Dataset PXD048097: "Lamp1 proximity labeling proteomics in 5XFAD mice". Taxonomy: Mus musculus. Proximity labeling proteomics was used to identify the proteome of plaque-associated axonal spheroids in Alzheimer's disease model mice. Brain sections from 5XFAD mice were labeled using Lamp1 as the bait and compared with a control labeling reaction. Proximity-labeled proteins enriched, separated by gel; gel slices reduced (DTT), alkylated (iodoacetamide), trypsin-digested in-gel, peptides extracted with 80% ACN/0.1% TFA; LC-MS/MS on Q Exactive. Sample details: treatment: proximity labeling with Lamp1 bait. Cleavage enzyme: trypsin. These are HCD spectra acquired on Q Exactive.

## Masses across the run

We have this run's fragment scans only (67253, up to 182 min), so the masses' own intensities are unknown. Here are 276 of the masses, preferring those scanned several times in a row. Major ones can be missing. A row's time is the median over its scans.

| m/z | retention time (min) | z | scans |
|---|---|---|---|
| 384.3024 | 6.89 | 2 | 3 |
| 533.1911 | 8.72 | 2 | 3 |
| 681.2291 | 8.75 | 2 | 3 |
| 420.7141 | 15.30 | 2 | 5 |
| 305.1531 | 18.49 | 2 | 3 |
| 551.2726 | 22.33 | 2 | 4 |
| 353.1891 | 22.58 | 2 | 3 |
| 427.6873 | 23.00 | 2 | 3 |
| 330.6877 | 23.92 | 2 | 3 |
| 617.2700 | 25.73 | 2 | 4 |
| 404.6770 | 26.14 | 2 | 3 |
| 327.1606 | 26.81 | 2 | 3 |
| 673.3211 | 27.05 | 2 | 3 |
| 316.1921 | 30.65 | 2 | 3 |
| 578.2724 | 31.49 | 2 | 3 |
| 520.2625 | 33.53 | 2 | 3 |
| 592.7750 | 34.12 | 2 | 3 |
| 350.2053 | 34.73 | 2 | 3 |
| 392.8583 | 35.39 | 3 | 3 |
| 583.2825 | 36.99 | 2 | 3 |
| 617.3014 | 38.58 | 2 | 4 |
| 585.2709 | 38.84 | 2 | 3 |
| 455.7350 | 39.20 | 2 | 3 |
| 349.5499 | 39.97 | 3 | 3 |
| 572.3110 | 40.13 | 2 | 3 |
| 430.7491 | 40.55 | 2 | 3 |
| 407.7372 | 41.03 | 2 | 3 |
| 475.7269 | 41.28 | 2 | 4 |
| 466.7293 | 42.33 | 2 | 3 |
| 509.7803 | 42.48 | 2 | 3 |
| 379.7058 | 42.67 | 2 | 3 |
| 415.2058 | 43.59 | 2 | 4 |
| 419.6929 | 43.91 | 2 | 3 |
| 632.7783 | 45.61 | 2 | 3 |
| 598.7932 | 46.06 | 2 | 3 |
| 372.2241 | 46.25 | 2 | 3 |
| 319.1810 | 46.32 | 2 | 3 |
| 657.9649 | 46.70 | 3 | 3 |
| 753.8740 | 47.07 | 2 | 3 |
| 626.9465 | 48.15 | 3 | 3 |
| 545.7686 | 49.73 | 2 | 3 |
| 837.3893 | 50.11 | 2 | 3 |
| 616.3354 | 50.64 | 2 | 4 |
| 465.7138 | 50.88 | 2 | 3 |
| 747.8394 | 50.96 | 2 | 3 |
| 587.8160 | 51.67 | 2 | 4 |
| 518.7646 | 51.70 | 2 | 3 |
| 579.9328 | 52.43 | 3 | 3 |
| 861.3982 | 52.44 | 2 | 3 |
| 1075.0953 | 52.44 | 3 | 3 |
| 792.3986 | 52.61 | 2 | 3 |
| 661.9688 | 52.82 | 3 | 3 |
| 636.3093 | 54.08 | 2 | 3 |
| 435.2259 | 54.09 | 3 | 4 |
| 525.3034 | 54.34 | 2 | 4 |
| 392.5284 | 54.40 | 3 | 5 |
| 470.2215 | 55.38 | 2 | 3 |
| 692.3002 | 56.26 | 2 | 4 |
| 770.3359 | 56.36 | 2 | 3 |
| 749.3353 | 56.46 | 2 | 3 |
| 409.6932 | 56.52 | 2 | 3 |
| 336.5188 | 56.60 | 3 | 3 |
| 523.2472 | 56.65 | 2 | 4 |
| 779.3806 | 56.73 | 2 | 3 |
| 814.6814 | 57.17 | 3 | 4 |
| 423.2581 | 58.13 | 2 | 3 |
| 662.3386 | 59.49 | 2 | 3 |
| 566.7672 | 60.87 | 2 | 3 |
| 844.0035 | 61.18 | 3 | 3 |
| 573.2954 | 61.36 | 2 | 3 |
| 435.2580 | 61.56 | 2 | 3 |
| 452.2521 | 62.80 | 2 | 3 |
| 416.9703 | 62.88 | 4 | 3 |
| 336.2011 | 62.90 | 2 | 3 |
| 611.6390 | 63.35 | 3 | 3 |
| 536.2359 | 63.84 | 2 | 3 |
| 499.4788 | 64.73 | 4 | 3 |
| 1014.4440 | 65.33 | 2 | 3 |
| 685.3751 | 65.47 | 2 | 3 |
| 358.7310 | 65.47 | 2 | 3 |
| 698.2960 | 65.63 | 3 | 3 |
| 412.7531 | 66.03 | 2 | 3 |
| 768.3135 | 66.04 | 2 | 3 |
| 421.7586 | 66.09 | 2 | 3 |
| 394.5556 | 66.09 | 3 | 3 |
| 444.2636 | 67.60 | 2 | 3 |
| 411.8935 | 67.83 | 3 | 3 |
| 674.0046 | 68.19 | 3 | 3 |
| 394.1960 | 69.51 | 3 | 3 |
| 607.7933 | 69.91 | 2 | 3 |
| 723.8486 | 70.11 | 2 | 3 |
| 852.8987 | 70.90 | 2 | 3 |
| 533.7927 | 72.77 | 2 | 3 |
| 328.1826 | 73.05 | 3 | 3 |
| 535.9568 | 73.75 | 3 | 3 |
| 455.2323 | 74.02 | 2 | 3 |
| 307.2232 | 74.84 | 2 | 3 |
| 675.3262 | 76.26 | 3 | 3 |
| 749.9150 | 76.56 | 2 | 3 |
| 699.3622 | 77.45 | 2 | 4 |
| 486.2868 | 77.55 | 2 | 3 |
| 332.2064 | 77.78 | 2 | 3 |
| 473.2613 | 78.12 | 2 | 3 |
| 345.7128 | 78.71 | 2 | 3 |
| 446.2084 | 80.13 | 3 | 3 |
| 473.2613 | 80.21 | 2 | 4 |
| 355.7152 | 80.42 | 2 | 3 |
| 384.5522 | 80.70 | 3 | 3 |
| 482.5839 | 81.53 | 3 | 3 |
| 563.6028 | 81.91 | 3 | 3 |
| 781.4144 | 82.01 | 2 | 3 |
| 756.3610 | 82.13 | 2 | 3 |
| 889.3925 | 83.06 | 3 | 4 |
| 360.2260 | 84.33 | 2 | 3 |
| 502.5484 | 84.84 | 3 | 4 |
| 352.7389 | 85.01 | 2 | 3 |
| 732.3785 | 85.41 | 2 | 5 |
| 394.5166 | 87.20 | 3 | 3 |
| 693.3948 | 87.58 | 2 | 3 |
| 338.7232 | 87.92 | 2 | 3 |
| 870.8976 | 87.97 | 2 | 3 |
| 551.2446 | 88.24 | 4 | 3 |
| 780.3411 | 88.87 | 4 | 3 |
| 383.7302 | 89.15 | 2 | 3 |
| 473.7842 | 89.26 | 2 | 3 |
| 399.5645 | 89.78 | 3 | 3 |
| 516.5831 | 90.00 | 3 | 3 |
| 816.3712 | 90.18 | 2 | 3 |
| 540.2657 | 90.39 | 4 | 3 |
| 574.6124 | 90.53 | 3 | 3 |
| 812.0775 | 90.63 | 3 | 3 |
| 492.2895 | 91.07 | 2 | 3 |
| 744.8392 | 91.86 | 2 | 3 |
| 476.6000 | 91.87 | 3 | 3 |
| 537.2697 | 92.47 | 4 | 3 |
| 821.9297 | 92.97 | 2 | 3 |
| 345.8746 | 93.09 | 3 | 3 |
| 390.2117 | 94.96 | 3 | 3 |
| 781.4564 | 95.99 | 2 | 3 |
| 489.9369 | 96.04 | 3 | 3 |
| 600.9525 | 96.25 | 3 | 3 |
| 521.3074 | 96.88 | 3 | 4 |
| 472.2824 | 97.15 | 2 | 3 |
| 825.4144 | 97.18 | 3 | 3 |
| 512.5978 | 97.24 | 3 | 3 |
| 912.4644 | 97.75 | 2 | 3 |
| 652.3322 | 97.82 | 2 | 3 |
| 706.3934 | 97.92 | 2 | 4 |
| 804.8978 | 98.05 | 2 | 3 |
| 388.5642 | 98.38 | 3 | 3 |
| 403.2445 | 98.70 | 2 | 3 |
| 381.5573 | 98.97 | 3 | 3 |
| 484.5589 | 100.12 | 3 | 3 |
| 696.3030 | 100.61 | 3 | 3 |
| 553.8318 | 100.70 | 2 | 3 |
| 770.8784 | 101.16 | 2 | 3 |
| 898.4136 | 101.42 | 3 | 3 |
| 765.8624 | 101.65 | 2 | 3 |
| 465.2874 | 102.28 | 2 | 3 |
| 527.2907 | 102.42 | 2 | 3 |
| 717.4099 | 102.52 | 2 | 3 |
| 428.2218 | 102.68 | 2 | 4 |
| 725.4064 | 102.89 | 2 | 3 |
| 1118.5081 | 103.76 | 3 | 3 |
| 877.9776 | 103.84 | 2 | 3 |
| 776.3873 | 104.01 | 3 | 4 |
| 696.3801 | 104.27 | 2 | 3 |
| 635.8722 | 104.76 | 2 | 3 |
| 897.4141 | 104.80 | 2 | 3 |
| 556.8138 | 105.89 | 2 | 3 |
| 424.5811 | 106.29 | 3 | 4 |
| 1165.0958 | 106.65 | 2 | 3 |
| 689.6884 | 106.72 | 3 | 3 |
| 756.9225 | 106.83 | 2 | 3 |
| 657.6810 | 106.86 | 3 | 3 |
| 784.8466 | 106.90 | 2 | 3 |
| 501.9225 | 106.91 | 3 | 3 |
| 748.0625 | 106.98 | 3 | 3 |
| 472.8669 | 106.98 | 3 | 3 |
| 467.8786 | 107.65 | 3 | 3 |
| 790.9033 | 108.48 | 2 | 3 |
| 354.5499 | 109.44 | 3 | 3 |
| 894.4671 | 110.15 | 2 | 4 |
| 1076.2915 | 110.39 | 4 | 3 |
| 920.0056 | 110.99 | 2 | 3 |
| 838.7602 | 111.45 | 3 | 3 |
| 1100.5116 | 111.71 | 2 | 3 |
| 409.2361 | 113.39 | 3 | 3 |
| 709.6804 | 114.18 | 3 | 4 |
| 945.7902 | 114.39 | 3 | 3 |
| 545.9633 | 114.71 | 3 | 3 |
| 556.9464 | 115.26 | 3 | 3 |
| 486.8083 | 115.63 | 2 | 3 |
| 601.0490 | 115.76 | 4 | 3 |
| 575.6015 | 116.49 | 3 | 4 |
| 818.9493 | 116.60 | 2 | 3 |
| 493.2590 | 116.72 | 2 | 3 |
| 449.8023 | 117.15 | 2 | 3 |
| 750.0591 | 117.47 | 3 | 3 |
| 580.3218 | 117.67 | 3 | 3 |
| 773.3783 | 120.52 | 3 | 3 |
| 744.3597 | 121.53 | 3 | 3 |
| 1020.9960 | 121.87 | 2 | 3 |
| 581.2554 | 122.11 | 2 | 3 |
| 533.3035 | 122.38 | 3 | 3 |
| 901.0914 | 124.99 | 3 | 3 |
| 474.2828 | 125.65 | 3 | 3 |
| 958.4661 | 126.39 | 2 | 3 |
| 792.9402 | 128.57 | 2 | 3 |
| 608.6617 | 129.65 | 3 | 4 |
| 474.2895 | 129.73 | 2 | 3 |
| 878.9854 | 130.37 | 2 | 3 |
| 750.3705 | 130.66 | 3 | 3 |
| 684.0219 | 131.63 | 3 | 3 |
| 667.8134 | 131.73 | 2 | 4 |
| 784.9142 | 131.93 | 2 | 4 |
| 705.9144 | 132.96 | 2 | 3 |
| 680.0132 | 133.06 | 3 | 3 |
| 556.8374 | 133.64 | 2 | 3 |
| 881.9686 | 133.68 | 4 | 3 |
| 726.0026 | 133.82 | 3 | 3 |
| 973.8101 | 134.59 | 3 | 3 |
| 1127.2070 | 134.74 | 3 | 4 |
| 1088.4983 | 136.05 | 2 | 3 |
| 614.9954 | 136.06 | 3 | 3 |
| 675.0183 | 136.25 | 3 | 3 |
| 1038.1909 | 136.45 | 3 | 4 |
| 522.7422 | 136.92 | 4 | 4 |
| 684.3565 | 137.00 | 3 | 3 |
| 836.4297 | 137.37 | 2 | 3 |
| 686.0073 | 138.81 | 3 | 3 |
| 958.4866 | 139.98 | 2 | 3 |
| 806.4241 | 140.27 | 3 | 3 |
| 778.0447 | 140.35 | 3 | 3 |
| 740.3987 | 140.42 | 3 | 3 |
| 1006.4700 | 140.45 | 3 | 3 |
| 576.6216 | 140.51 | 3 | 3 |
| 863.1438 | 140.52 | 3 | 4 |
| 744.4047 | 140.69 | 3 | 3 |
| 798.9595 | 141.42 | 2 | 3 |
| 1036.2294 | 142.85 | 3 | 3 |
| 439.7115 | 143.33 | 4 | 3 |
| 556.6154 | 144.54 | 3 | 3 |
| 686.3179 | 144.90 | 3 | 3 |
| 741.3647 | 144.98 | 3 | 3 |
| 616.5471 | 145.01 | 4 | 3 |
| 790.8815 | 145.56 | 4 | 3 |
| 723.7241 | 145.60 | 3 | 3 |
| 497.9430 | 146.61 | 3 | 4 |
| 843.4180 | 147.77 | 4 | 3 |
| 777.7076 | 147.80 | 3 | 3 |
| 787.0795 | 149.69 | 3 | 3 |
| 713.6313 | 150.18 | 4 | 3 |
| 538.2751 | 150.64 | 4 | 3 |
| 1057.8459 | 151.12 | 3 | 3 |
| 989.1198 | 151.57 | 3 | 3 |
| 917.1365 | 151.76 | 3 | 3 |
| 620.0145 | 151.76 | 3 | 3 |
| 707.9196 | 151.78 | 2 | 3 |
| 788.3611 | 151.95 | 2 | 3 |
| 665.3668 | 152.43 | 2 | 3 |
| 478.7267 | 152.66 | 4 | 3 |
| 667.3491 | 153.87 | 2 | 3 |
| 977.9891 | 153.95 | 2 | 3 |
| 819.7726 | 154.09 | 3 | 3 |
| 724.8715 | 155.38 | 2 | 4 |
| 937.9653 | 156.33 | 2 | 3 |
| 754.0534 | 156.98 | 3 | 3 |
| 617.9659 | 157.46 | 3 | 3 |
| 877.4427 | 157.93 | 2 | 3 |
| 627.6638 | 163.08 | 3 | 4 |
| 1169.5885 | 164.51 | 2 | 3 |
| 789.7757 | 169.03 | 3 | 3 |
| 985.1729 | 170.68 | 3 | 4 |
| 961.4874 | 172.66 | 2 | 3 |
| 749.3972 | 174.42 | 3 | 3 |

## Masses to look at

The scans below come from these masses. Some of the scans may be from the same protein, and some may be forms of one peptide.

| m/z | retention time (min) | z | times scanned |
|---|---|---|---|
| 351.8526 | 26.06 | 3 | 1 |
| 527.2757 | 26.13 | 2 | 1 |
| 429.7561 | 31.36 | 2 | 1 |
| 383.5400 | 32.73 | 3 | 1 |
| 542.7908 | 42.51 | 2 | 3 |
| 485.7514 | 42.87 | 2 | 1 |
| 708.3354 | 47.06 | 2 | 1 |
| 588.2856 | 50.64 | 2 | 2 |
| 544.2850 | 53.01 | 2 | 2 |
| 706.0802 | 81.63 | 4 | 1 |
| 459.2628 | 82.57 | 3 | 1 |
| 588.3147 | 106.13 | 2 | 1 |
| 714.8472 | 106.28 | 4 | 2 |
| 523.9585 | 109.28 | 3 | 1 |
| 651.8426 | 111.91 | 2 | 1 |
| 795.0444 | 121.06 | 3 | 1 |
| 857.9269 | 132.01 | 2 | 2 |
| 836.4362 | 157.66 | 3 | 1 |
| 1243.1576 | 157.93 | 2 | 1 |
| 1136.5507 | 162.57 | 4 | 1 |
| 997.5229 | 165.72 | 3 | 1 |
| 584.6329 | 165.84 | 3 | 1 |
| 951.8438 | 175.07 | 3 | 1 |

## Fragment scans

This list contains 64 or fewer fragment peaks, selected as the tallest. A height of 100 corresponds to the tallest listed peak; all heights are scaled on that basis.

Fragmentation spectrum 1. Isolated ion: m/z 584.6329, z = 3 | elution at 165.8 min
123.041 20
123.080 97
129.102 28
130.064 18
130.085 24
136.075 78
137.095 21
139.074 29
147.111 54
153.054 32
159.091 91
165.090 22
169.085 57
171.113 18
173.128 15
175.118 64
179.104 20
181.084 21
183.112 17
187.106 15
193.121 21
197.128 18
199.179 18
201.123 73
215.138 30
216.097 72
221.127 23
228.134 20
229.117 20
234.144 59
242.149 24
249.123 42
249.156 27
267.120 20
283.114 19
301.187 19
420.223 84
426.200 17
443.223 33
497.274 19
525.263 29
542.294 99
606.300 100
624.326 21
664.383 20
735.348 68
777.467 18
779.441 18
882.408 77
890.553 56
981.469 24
Interpretation: SQLNVVEVFEWWSK isolated at M+1 [firm, 99%]
Protein: Jouberin (Ahi1, Q8K3E5)
Assignments: 129.102 is y(1)-H2O; 130.085 is y(1)-NH3; 147.111 is y(1); 159.091 is Imm-W; 201.123 is int. VE-CO; 216.097 is b(2); 228.134 is int. LN; 229.117 is int. VE; 234.144 is y(2); 242.149 is int. QL; 301.187 is a(3); 420.223 is y(3); 426.200 is b(4)-NH3; 443.223 is b(4); 525.263 is b(5)-NH3; 542.294 is b(5); 606.300 is y(4); 624.326 is b(6)-NH3; 735.348 is y(5); 882.408 is y(6); 981.469 is y(7)

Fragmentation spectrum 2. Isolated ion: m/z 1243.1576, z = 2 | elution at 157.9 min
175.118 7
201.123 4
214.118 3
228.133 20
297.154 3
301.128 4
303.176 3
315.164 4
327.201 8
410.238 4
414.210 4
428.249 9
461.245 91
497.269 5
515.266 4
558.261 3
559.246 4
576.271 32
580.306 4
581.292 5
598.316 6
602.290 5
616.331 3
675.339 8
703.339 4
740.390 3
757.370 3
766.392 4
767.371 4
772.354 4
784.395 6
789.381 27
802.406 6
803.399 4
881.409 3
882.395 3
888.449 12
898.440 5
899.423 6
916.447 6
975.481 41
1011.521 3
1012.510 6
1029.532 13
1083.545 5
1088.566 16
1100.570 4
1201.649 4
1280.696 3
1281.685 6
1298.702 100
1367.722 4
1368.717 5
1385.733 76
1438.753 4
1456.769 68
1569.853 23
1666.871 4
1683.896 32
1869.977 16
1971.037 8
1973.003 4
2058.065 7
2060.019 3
Interpretation: LNVTSTWNLASPLLSVNVDGTQR [firm, 99%]
Protein: Propionyl-CoA carboxylase alpha chain, mitochondrial (Pcca, Q91ZA3)
Assignments: 175.118 is y(1); 201.123 is int. VT; 214.118 is int. NV; 228.133 is b(2); 297.154 is int. NVT-H2O; 301.128 is int. WN; 303.176 is y(2); 315.164 is int. NVT; 327.201 is b(3); 410.238 is b(4)-H2O; 414.210 is int. WNL; 428.249 is b(4); 461.245 is y(4); 497.269 is b(5)-H2O; 558.261 is y(5)-H2O; 559.246 is y(5)-NH3; 576.271 is y(5); 598.316 is b(6)-H2O; 616.331 is b(6); 675.339 is y(6); 772.354 is y(7)-NH3; 784.395 is b(7)-H2O; 789.381 is y(7); 802.406 is b(7); 888.449 is y(8); 898.440 is b(8)-H2O; 899.423 is b(8)-NH3; 916.447 is b(8); 975.481 is y(9); 1011.521 is b(9)-H2O; 1012.510 is b(9)-NH3; 1029.532 is b(9); 1083.545 is b(10)-NH3; 1088.566 is y(10); 1100.570 is b(10); 1201.649 is y(11); 1280.696 is y(12)-H2O; 1281.685 is y(12)-NH3; 1298.702 is y(12); 1367.722 is y(13)-H2O; 1368.717 is y(13)-NH3; 1385.733 is y(13); 1438.753 is y(14)-H2O; 1456.769 is y(14); 1569.853 is y(15); 1666.871 is y(16)-NH3; 1683.896 is y(16); 1869.977 is y(17); 1971.037 is y(18); 2058.065 is y(19)

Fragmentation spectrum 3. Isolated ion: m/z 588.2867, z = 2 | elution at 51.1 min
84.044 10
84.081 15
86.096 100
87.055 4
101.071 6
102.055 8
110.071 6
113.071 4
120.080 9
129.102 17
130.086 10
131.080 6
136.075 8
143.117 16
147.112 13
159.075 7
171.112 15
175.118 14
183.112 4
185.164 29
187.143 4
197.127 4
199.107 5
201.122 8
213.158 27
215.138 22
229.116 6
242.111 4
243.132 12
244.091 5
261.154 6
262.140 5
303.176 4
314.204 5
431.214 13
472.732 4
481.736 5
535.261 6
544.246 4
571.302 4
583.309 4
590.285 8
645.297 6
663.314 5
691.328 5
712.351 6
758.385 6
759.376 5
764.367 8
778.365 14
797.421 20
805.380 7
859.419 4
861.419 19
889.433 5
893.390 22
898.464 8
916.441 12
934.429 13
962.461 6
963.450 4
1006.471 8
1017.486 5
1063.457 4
Interpretation: GTTGFEAHIDK [firm, 99%]
Protein: Glutamate decarboxylase 2 (Gad2, P48320)
Assignments: 84.044 is Imm-E-H2O; 84.081 is Imm-K-NH3; 86.096 is Imm-L/I; 102.055 is Imm-E; 110.071 is Imm-H; 120.080 is Imm-F; 129.102 is y(1)-H2O; 130.086 is y(1)-NH3; 131.080 is a(2); 147.112 is y(1); 159.075 is b(2); 242.111 is b(3)-H2O; 262.140 is y(2); 583.309 is y(5); 712.351 is y(6); 859.419 is y(7); 916.441 is y(8); 1017.486 is y(9)

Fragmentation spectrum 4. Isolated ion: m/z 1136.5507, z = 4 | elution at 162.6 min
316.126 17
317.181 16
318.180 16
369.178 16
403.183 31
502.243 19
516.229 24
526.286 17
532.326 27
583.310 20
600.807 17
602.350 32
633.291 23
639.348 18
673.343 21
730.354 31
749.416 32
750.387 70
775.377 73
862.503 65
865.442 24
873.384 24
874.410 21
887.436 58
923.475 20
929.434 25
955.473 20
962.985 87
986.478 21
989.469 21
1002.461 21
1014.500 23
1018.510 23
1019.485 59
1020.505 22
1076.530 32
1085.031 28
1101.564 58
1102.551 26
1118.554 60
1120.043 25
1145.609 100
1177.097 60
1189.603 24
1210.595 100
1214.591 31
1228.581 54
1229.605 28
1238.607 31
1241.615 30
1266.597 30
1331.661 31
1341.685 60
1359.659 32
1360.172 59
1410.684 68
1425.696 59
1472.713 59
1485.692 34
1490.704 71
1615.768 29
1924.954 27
Interpretation: VIDFHYPNELLQEYNWELADQ[Deamidated]PQNLEEILTHC[Carbamidomethyl]QTTLK [tentative, 45%]; VIDFHYPNELLQEYNWELADQPQNLEEILTHC[Carbamidomethyl]QTTLK isolated at M+1 [speculative, 30%]; VIDFHYPNELLQ[Deamidated]EYNWELADQPQNLEEILTHC[Carbamidomethyl]QTTLK [speculative, 5%]; another sequence or form [speculative, 20%]
Protein: Glutamate decarboxylase 2 (Gad2, P48320), if the peptide is right
Assignments, taking the likeliest candidate: 750.387 is y(6); 775.377 is b(6); 887.436 is y(7); 929.434 is b(15)-H2O 2+; 962.985 is y(16) 2+; 986.478 is b(8); 1018.510 is y(17)-H2O 2+; 1076.530 is y(18)-NH3 2+; 1085.031 is y(18) 2+; 1101.564 is y(9); 1177.097 is y(20) 2+; 1210.595 is b(10)-H2O; 1228.581 is b(10); 1241.615 is y(21) 2+; 1341.685 is b(11); 1472.713 is y(12); 1924.954 is y(16)

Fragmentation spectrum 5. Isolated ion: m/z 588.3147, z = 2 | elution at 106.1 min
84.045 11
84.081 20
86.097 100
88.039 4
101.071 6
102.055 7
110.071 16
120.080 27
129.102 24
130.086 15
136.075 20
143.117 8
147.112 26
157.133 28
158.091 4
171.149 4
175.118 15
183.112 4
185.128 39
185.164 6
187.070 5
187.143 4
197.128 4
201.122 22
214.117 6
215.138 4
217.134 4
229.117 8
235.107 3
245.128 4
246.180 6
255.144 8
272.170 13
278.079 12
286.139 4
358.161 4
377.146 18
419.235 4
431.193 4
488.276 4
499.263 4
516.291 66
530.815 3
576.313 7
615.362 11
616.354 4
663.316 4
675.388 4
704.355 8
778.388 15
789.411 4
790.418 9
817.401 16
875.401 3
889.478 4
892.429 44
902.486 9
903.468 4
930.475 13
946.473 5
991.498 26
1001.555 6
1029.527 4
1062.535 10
Interpretation: LAVNRC[Carbamidomethyl]DTVK [firm, 99%]
Protein: Zinc finger CCCH domain-containing protein 11A (Zc3h11a, Q6NZF1)
Assignments: 84.081 is Imm-K-NH3; 86.097 is Imm-L/I; 88.039 is Imm-D; 129.102 is y(1)-H2O; 130.086 is y(1)-NH3; 147.112 is y(1); 157.133 is a(2); 185.128 is b(2); 246.180 is y(2); 778.388 is y(6); 875.401 is y(7)-NH3; 892.429 is y(7); 991.498 is y(8); 1062.535 is y(9)

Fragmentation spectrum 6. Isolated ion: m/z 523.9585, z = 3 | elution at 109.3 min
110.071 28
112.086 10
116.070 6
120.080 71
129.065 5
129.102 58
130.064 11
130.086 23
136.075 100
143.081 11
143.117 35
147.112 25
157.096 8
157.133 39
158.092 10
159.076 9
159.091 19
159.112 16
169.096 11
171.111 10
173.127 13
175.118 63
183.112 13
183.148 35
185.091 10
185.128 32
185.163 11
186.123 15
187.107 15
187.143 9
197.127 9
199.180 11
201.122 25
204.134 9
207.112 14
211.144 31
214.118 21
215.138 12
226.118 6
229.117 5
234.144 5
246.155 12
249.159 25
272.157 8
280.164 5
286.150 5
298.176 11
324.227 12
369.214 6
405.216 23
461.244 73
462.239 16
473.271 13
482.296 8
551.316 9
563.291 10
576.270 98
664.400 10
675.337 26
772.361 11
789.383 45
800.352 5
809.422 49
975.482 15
Relative to scan 2, this peptide measures about 915.45 Da lighter. Recurring here: scan 2's y(1), y(4), y(5), y(6), y(7) and y(9). Shifted by that mass: that scan's b(10) to 185.128 (b(2) here).
Interpretation: LASPLLSVNVDGTQR [firm, 99%]
Protein: Propionyl-CoA carboxylase alpha chain, mitochondrial (Pcca, Q91ZA3)
Assignments: 112.086 is Imm-R-NH3; 157.133 is a(2); 158.092 is y(1)-NH3; 175.118 is y(1); 185.128 is b(2); 272.157 is b(3); 280.164 is int. SPL-H2O; 286.150 is y(2)-NH3; 298.176 is int. SPL; 324.227 is int. PLL; 369.214 is b(4); 461.244 is y(4); 482.296 is b(5); 576.270 is y(5); 664.400 is b(7)-H2O; 675.337 is y(6); 772.361 is y(7)-NH3; 789.383 is y(7); 975.482 is y(9)

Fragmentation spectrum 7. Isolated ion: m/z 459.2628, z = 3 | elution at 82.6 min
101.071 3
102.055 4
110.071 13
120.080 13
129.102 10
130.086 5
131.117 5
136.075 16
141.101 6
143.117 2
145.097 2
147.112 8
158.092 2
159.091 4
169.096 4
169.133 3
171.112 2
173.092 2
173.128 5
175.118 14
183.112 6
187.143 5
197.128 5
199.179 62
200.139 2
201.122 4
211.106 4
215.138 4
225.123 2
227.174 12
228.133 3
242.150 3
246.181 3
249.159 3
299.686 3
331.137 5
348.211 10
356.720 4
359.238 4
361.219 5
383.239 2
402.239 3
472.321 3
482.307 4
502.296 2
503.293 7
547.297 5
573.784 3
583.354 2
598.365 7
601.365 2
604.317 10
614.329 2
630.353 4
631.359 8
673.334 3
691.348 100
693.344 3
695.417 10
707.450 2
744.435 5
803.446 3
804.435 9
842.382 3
Interpretation: LQLYYPPTKPR [good, 90%]
Protein: Jouberin (Ahi1, Q8K3E5)
Assignments: 101.071 is Imm-Q; 136.075 is Imm-Y; 158.092 is y(1)-NH3; 175.118 is y(1); 225.123 is b(2)-NH3; 242.150 is b(2); 299.686 is y(5) 2+; 348.211 is y(6) 2+; 383.239 is y(3)-NH3; 598.365 is y(5); 695.417 is y(6)

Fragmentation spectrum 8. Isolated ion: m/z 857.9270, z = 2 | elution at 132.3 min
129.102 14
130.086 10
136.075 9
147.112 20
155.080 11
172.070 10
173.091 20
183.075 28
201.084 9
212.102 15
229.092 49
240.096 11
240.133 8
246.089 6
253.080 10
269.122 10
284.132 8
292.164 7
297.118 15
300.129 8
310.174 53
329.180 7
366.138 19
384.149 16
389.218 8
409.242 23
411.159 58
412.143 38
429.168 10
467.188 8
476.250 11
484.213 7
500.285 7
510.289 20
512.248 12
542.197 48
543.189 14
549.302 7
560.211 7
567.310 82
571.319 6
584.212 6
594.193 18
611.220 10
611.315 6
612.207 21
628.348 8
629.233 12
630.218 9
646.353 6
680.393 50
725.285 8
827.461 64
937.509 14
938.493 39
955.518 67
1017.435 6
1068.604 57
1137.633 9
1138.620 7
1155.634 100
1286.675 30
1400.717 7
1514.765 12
Interpretation: EAGGNMSIQFLGTVYK [firm, 99%]
Protein: Propionyl-CoA carboxylase alpha chain, mitochondrial (Pcca, Q91ZA3)
Assignments: 129.102 is y(1)-H2O; 130.086 is y(1)-NH3; 136.075 is Imm-Y; 147.112 is y(1); 172.070 is int. GN; 173.091 is a(2); 183.075 is b(2)-H2O; 201.084 is b(2); 229.092 is int. GGN; 240.096 is b(3)-H2O; 246.089 is int. NM; 292.164 is y(2)-H2O; 297.118 is b(4)-H2O; 300.129 is int. AGGN; 310.174 is y(2); 329.180 is int. SIQ; 389.218 is int. IQF; 409.242 is y(3); 411.159 is b(5)-H2O; 412.143 is b(5)-NH3; 429.168 is b(5); 476.250 is int. SIQF; 510.289 is y(4); 542.197 is b(6)-H2O; 543.189 is b(6)-NH3; 549.302 is y(5)-H2O; 560.211 is b(6); 567.310 is y(5); 629.233 is b(7)-H2O; 630.218 is b(7)-NH3; 680.393 is y(6); 827.461 is y(7); 937.509 is y(8)-H2O; 938.493 is y(8)-NH3; 955.518 is y(8); 1017.435 is b(10)-H2O; 1068.604 is y(9); 1137.633 is y(10)-H2O; 1155.634 is y(10); 1286.675 is y(11); 1400.717 is y(12); 1514.765 is y(14)

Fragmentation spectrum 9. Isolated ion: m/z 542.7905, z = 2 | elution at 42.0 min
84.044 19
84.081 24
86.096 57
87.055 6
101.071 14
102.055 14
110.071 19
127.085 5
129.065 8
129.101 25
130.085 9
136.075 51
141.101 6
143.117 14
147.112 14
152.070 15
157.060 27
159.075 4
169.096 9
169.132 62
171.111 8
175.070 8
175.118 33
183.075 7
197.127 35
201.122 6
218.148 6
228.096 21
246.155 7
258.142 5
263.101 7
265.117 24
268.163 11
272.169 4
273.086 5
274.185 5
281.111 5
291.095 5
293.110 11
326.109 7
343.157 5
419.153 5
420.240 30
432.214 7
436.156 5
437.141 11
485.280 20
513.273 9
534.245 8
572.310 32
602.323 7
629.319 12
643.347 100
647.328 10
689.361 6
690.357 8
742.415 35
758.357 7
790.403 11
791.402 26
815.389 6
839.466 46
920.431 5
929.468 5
Interpretation: STGPVPKDQR [fair, 65%]; STPGVPKDQR [speculative, 10%]; another sequence or form [speculative, 25%]
The peaks leave doubt about the order of one residue pair.
Assignments, taking the likeliest candidate: 84.044 is Imm-Q-NH3; 84.081 is Imm-K-NH3; 101.071 is Imm-Q; 175.118 is y(1); 228.096 is b(3)-H2O; 343.157 is b(4); 420.240 is y(7) 2+; 643.347 is y(5); 742.415 is y(6); 839.466 is y(7)

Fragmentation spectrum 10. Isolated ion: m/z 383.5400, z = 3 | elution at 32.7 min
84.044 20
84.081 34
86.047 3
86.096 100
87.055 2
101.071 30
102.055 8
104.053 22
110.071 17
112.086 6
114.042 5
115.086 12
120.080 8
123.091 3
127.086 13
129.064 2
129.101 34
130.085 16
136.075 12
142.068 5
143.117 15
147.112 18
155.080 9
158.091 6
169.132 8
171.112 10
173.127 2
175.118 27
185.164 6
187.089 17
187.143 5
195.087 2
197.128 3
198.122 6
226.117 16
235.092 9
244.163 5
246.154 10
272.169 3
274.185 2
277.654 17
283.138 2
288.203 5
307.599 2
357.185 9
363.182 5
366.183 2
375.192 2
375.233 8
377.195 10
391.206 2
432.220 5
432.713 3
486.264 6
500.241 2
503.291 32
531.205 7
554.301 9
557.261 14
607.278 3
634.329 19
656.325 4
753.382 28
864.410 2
Interpretation: LGPQPVGHSEK [firm, 99%]
Protein: Jouberin (Ahi1, Q8K3E5)
Assignments: 84.044 is Imm-E-H2O; 84.081 is Imm-K-NH3; 86.096 is Imm-L/I; 101.071 is Imm-Q; 102.055 is Imm-E; 110.071 is Imm-H; 129.101 is y(1)-H2O; 130.085 is y(1)-NH3; 143.117 is a(2); 147.112 is y(1); 171.112 is b(2); 283.138 is int. GPQ; 363.182 is y(3); 377.195 is y(7) 2+; 391.206 is int. PVGH; 432.220 is y(8)-H2O 2+; 432.713 is y(8)-NH3 2+; 500.241 is y(4); 557.261 is y(5); 607.278 is int. PVGHSE; 656.325 is y(6); 753.382 is y(7); 864.410 is y(8)-NH3

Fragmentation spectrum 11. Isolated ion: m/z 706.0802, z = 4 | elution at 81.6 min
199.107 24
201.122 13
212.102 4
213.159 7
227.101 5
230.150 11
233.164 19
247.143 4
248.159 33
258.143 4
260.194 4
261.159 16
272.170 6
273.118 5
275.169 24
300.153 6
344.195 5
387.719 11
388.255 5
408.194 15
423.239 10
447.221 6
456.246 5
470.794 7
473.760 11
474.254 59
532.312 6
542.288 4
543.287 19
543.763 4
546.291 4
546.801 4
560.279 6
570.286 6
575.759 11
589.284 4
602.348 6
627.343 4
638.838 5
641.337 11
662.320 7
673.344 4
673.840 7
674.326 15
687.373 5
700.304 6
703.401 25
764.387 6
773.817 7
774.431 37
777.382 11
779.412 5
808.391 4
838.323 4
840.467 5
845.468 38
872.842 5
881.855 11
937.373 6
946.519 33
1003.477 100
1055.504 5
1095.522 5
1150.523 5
Interpretation: TPTGNVWM[Oxidation]THEEM[Oxidation]ESLTAATKPETK [firm, 99%]
Protein: Liprin-alpha-3 (Ppfia3, P60469)
Assignments: 199.107 is b(2); 201.122 is int. SL; 227.101 is int. PE; 230.150 is y(2)-H2O; 248.159 is y(2); 273.118 is int. TGN; 300.153 is b(3); 387.719 is y(7) 2+; 423.239 is y(8) 2+; 456.246 is y(4)-H2O; 473.760 is y(9) 2+; 474.254 is y(4); 542.288 is a(6); 570.286 is b(6); 602.348 is y(5); 700.304 is b(12) 2+; 703.401 is y(6); 773.817 is b(13) 2+; 774.431 is y(7); 845.468 is y(8); 872.842 is b(15)-H2O 2+; 881.855 is b(15) 2+; 946.519 is y(9)

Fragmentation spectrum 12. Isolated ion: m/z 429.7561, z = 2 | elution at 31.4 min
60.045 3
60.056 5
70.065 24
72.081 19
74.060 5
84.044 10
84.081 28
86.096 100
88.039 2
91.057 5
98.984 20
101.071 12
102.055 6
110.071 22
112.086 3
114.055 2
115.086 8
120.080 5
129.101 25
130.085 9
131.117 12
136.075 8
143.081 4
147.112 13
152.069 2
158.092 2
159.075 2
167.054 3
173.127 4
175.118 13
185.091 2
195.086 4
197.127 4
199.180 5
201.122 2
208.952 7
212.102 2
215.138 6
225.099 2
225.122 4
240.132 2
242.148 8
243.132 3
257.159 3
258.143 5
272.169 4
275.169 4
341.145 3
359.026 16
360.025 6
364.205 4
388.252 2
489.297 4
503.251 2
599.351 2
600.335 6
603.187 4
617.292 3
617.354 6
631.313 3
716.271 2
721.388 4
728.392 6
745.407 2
Interpretation: LQQTLQK [firm, 99%]
Protein: Liprin-alpha-3 (Ppfia3, P60469)
Assignments: 74.060 is Imm-T; 84.044 is Imm-Q-NH3; 84.081 is Imm-K-NH3; 86.096 is Imm-L/I; 101.071 is Imm-Q; 129.101 is y(1)-H2O; 130.085 is y(1)-NH3; 147.112 is y(1); 225.122 is b(2)-NH3; 242.148 is b(2); 257.159 is y(2)-H2O; 258.143 is y(2)-NH3; 275.169 is y(2); 364.205 is y(6)-H2O 2+; 388.252 is y(3); 489.297 is y(4); 599.351 is y(5)-H2O; 600.335 is y(5)-NH3; 617.354 is y(5); 728.392 is y(6)-NH3; 745.407 is y(6)

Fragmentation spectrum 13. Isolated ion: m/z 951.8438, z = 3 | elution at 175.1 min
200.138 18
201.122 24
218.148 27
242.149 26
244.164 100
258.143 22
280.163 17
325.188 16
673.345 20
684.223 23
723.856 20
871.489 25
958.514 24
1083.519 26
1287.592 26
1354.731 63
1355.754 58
Interpretation: SLGLTGYDFFWIVPSLVSGNTELIPK [good, 90%]
Protein: Glutamate receptor ionotropic, NMDA 2A (Grin2a, P35436)
Assignments: 201.122 is b(2); 244.164 is y(2); 258.143 is b(3); 871.489 is y(8); 958.514 is y(9); 1287.592 is b(11)

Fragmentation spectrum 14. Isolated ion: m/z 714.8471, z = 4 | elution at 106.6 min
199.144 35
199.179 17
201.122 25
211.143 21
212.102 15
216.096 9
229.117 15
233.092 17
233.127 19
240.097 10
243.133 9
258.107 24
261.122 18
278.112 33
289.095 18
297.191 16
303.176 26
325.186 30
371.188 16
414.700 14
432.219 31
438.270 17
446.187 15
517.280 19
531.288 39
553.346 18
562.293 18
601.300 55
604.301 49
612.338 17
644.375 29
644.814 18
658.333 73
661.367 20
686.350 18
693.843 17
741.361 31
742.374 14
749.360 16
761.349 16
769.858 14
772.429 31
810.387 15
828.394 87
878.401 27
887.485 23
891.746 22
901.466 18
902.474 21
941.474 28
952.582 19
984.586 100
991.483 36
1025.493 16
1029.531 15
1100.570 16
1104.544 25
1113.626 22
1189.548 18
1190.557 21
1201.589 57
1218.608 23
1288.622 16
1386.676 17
Interpretation: AIYNIDRPDM[Oxidation]ISYSPYISHSAVGDR [good, 90%]
Protein: Actin-binding LIM protein 2 (Ablim2, Q8BL65)
Assignments: 371.188 is y(7) 2+; 414.700 is y(8) 2+; 601.300 is y(11) 2+; 604.301 is y(6); 644.814 is y(12) 2+; 741.361 is y(7); 761.349 is y(20) 3+; 769.858 is y(14) 2+; 810.387 is y(8)-H2O; 828.394 is y(8); 941.474 is y(9); 1104.544 is y(10); 1189.548 is y(21)-NH3 2+; 1201.589 is y(11); 1288.622 is y(12)

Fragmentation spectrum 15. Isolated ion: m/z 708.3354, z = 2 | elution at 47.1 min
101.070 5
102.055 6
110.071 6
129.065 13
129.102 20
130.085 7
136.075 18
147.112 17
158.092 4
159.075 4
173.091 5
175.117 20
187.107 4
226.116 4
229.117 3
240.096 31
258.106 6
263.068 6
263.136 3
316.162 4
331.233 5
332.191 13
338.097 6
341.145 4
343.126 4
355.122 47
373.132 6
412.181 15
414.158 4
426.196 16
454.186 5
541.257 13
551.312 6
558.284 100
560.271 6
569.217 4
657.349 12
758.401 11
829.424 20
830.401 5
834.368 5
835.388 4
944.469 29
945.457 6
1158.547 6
Interpretation: EQDVDATVPENAK [firm, 99%]
Protein: Jouberin (Ahi1, Q8K3E5)
Assignments: 101.070 is Imm-Q; 102.055 is a(1); 129.102 is y(1)-H2O; 130.085 is y(1)-NH3; 147.112 is y(1); 173.091 is int. AT; 240.096 is b(2)-H2O; 258.106 is b(2); 332.191 is y(3); 341.145 is int. PEN; 355.122 is b(3)-H2O; 373.132 is b(3); 412.181 is int. PENA; 454.186 is b(4)-H2O; 541.257 is y(5)-NH3; 558.284 is y(5); 569.217 is b(5)-H2O; 657.349 is y(6); 758.401 is y(7); 829.424 is y(8); 944.469 is y(9); 1158.547 is y(11)

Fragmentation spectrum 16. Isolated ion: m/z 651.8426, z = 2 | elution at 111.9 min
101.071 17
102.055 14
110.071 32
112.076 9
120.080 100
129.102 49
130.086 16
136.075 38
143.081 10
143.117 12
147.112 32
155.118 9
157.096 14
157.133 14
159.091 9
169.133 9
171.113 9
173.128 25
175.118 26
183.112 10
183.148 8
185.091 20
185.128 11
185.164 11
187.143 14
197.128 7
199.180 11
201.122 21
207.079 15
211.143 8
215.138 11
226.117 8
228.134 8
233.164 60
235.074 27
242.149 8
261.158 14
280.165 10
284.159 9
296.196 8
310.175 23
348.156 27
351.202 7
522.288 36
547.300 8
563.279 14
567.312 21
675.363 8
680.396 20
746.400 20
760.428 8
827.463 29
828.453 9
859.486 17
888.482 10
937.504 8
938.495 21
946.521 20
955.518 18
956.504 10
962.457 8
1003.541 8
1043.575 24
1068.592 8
Compared with scan 8, the neutral mass is about 412.17 Da lighter. Shared peaks include that scan's y(1), y(2), y(5), y(6), y(7) and y(8).
Interpretation: M[Oxidation]SIQFLGTVYK [firm, 99%]
Protein: Propionyl-CoA carboxylase alpha chain, mitochondrial (Pcca, Q91ZA3)
Assignments: 101.071 is Imm-Q; 120.080 is Imm-F; 129.102 is y(1)-H2O; 130.086 is y(1)-NH3; 136.075 is Imm-Y; 147.112 is y(1); 207.079 is a(2); 235.074 is b(2); 284.159 is y(5) 2+; 310.175 is y(2); 348.156 is b(3); 567.312 is y(5); 680.396 is y(6); 827.463 is y(7); 937.504 is y(8)-H2O; 938.495 is y(8)-NH3; 955.518 is y(8)

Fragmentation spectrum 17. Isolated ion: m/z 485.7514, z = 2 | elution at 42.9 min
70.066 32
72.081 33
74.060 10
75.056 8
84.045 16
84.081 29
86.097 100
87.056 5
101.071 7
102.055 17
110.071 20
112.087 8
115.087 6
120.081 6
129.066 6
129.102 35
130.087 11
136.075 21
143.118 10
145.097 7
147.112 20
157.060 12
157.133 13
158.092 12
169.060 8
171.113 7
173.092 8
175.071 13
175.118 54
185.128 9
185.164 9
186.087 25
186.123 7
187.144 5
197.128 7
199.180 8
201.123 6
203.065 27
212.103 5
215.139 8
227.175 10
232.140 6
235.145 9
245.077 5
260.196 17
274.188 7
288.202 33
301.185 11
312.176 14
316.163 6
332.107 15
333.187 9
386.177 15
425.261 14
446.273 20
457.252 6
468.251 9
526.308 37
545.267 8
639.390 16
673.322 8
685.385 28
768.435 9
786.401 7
Interpretation: SDELTIHR [firm, 99%]
Protein: Jouberin (Ahi1, Q8K3E5)
Assignments: 74.060 is Imm-T; 84.045 is Imm-E-H2O; 86.097 is Imm-L/I; 102.055 is Imm-E; 110.071 is Imm-H; 112.087 is Imm-R-NH3; 158.092 is y(1)-NH3; 175.071 is a(2); 175.118 is y(1); 203.065 is b(2); 312.176 is y(2); 332.107 is b(3); 425.261 is y(3); 526.308 is y(4); 639.390 is y(5); 768.435 is y(6)

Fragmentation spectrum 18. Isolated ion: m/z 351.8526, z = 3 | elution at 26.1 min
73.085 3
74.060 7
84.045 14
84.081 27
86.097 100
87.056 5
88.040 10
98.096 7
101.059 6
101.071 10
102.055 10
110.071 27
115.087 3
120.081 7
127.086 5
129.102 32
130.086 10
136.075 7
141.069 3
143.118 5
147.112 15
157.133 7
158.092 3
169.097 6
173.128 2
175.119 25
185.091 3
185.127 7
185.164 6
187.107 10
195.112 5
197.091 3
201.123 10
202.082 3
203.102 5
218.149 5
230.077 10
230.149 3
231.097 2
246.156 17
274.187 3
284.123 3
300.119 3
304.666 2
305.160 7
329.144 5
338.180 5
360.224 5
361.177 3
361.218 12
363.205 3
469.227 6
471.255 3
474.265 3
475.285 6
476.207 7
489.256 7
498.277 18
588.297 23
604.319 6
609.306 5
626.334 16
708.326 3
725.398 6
Interpretation: VNDVQHSVR [firm, 99%]
Protein: a variant or close relative of Jouberin (Ahi1, Q8K3E5)
Assignments: 84.045 is Imm-Q-NH3; 87.056 is Imm-N; 88.040 is Imm-D; 101.071 is Imm-Q; 110.071 is Imm-H; 158.092 is y(1)-NH3; 175.119 is y(1); 197.091 is b(2)-NH3; 274.187 is y(2); 304.666 is y(5)-H2O 2+; 305.160 is y(5)-NH3 2+; 329.144 is b(3); 361.218 is y(3); 363.205 is y(6) 2+; 469.227 is y(8)-NH3 2+; 498.277 is y(4); 609.306 is y(5)-NH3; 626.334 is y(5); 725.398 is y(6)

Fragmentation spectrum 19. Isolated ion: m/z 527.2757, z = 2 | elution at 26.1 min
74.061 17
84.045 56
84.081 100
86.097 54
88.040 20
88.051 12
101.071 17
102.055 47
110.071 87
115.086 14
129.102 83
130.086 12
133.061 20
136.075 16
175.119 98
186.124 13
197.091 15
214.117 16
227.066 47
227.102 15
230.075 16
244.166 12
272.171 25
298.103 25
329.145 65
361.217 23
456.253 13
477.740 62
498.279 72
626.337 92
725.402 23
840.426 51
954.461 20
The same neutral mass as scan 18, in a different charge state and at about the same time. Recurring here: that scan's b(3), y(1), y(3), y(4), y(5) and y(6).
Interpretation: VNDVQHSVR [firm, 99%]
Protein: a variant or close relative of Jouberin (Ahi1, Q8K3E5)
Assignments: 84.045 is Imm-Q-NH3; 88.040 is Imm-D; 101.071 is Imm-Q; 110.071 is Imm-H; 175.119 is y(1); 186.124 is a(2); 197.091 is b(2)-NH3; 214.117 is b(2); 230.075 is int. ND; 329.145 is b(3); 361.217 is y(3); 477.740 is y(8) 2+; 498.279 is y(4); 626.337 is y(5); 725.402 is y(6); 840.426 is y(7); 954.461 is y(8)

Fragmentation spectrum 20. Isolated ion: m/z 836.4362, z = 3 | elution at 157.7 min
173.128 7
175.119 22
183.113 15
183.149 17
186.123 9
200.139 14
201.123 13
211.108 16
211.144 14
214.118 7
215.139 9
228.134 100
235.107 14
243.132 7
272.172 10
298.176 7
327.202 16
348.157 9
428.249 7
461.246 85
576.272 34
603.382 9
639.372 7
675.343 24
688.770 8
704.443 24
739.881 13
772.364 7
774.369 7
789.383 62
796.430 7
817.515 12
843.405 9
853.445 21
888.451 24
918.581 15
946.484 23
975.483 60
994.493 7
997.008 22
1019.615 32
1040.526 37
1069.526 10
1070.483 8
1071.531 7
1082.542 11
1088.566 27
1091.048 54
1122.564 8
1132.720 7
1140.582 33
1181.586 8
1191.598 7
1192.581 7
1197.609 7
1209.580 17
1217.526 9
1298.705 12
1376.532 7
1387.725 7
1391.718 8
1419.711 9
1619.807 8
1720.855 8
Interpretation: not identified

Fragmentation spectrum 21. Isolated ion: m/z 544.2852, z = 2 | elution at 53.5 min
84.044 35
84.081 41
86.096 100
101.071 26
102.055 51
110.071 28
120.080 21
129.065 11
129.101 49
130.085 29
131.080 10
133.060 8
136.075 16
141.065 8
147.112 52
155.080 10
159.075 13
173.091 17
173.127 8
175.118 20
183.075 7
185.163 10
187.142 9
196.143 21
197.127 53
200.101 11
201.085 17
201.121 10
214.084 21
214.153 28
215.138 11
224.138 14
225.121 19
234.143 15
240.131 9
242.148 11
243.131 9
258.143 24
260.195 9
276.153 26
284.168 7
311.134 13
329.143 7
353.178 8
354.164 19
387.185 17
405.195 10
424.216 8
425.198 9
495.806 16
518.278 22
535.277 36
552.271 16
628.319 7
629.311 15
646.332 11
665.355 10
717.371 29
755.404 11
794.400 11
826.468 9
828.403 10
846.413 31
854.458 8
Interpretation: QLEAQLEEK [firm, 99%]
Protein: Liprin-alpha-3 (Ppfia3, P60469)
Assignments: 84.044 is Imm-E-H2O; 84.081 is Imm-K-NH3; 86.096 is Imm-L/I; 101.071 is a(1); 102.055 is Imm-E; 129.101 is y(1)-H2O; 130.085 is y(1)-NH3; 147.112 is y(1); 173.091 is int. EA-CO; 183.075 is int. EA-H2O; 200.101 is int. AQ; 201.085 is int. EA; 214.153 is a(2); 215.138 is int. LE-CO; 224.138 is b(2)-H2O; 225.121 is b(2)-NH3; 242.148 is b(2); 243.131 is int. LE; 258.143 is y(2)-H2O; 276.153 is y(2); 311.134 is int. EAQ-H2O; 329.143 is int. EAQ; 353.178 is b(3)-H2O; 354.164 is b(3)-NH3; 387.185 is y(3)-H2O; 405.195 is y(3); 424.216 is b(4)-H2O; 425.198 is b(4)-NH3; 518.278 is y(4); 535.277 is p-H2O 2+; 552.271 is b(5)-H2O; 628.319 is y(5)-H2O; 629.311 is y(5)-NH3; 646.332 is y(5); 665.355 is b(6)-H2O; 717.371 is y(6); 794.400 is b(7)-H2O; 828.403 is y(7)-H2O; 846.413 is y(7)

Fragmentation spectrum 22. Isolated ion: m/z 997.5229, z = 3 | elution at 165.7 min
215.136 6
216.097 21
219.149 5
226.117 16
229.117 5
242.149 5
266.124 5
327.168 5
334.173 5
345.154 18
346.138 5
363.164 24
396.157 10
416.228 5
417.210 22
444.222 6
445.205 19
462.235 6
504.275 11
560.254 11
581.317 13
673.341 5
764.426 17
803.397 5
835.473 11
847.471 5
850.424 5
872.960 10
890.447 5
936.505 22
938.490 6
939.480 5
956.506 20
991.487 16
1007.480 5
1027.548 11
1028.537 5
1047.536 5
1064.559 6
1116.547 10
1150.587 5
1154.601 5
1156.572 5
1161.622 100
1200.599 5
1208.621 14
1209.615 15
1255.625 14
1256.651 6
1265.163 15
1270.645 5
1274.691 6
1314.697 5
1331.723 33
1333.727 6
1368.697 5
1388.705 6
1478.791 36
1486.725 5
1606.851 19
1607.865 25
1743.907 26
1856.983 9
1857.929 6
Interpretation: QSFVLTTDEIIHQFGLPQTAFISIER [firm, 99%]
Protein: Jouberin (Ahi1, Q8K3E5)
Assignments: 215.136 is int. LT; 216.097 is b(2); 226.117 is int. PQ; 266.124 is int. HQ; 334.173 is int. SFV; 345.154 is b(3)-H2O; 346.138 is b(3)-NH3; 363.164 is b(3); 444.222 is b(4)-H2O; 445.205 is b(4)-NH3; 462.235 is b(4); 504.275 is y(4); 581.317 is y(10) 2+; 764.426 is y(6); 936.505 is y(8); 1047.536 is y(9)-NH3; 1064.559 is y(9); 1116.547 is b(10)-H2O; 1161.622 is y(10); 1208.621 is y(21) 2+; 1256.651 is y(22)-NH3 2+; 1265.163 is y(22) 2+; 1274.691 is y(11); 1314.697 is y(23) 2+; 1331.723 is y(12); 1478.791 is y(13); 1606.851 is y(14); 1607.865 is y(14) 13C; 1743.907 is y(15); 1856.983 is y(16)

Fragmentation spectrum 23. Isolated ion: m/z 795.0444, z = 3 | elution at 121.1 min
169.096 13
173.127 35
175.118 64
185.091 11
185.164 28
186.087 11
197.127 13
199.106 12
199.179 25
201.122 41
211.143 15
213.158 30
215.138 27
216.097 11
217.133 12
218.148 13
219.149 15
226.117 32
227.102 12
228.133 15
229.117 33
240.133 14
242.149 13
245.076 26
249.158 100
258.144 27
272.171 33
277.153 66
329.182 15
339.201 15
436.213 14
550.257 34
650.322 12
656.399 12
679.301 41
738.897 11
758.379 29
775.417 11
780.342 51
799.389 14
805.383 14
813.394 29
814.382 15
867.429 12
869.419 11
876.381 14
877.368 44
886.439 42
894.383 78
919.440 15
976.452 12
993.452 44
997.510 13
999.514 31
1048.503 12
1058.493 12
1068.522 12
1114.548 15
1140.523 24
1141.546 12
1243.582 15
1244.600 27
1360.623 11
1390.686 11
Interpretation: LPQQGSFQIDEFVNTENSSSR [firm, 99%]
Protein: Jouberin (Ahi1, Q8K3E5)
Assignments: 175.118 is y(1); 211.143 is b(2); 339.201 is b(3); 436.213 is y(4); 550.257 is y(5); 679.301 is y(6); 758.379 is b(7); 780.342 is y(7); 869.419 is b(8)-NH3; 876.381 is y(8)-H2O; 877.368 is y(8)-NH3; 886.439 is b(8); 894.383 is y(8); 993.452 is y(9); 999.514 is b(9); 1114.548 is b(10); 1140.523 is y(10); 1243.582 is b(11)

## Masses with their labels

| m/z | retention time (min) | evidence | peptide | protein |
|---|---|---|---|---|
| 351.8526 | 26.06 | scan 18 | VNDVQHSVR | a variant or close relative of Ahi1 |
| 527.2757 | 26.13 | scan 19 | VNDVQHSVR | a variant or close relative of Ahi1 |
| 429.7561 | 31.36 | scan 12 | LQQTLQK | Ppfia3 |
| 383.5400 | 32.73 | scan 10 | LGPQPVGHSEK | Ahi1 |
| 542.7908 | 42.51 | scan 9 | STGPVPKDQR (uncertain) | - |
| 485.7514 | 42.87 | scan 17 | SDELTIHR | Ahi1 |
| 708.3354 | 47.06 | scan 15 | EQDVDATVPENAK | Ahi1 |
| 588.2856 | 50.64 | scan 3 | GTTGFEAHIDK | Gad2 |
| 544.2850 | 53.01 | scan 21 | QLEAQLEEK | Ppfia3 |
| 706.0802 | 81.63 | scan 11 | TPTGNVWM[Oxidation]THEEM[Oxidation]ESLTAATKPETK | Ppfia3 |
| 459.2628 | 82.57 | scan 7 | LQLYYPPTKPR | Ahi1 |
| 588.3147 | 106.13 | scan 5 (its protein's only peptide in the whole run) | LAVNRC[Carbamidomethyl]DTVK | Zc3h11a (rests on one peptide) |
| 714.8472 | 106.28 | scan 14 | AIYNIDRPDM[Oxidation]ISYSPYISHSAVGDR | Ablim2 |
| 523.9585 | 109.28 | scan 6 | LASPLLSVNVDGTQR | Pcca |
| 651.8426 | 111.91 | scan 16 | M[Oxidation]SIQFLGTVYK | Pcca |
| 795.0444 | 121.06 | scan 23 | LPQQGSFQIDEFVNTENSSSR | Ahi1 |
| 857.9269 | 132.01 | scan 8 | EAGGNMSIQFLGTVYK | Pcca |
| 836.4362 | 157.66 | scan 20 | not assigned | - |
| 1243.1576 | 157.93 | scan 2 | LNVTSTWNLASPLLSVNVDGTQR | Pcca |
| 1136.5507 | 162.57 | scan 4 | VIDFHYPNELLQEYNWELADQ[Deamidated]PQNLEEILTHC[Carbamidomethyl]QTTLK (only a guess) | Gad2, if the peptide is right |
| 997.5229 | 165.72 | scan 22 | QSFVLTTDEIIHQFGLPQTAFISIER | Ahi1 |
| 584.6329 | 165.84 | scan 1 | SQLNVVEVFEWWSK isolated at M+1 | Ahi1 |
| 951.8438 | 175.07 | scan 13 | SLGLTGYDFFWIVPSLVSGNTELIPK | Grin2a |

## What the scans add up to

- Scans 1, 7, 10, 15, 17, 18, 19, 22 and 23: 8 peptides of Jouberin (Ahi1, Q8K3E5) or of its close relatives.
- Scans 2, 6, 8 and 16: 4 peptides of Propionyl-CoA carboxylase alpha chain, mitochondrial (Pcca, Q91ZA3). These scans cover residues 586-608 and 616-631 of its 724 residues.
- Scans 11, 12 and 21: 3 peptides of Liprin-alpha-3 (Ppfia3, P60469). These scans cover residues 361-367, 401-409 and 915-939 of its 1194 residues.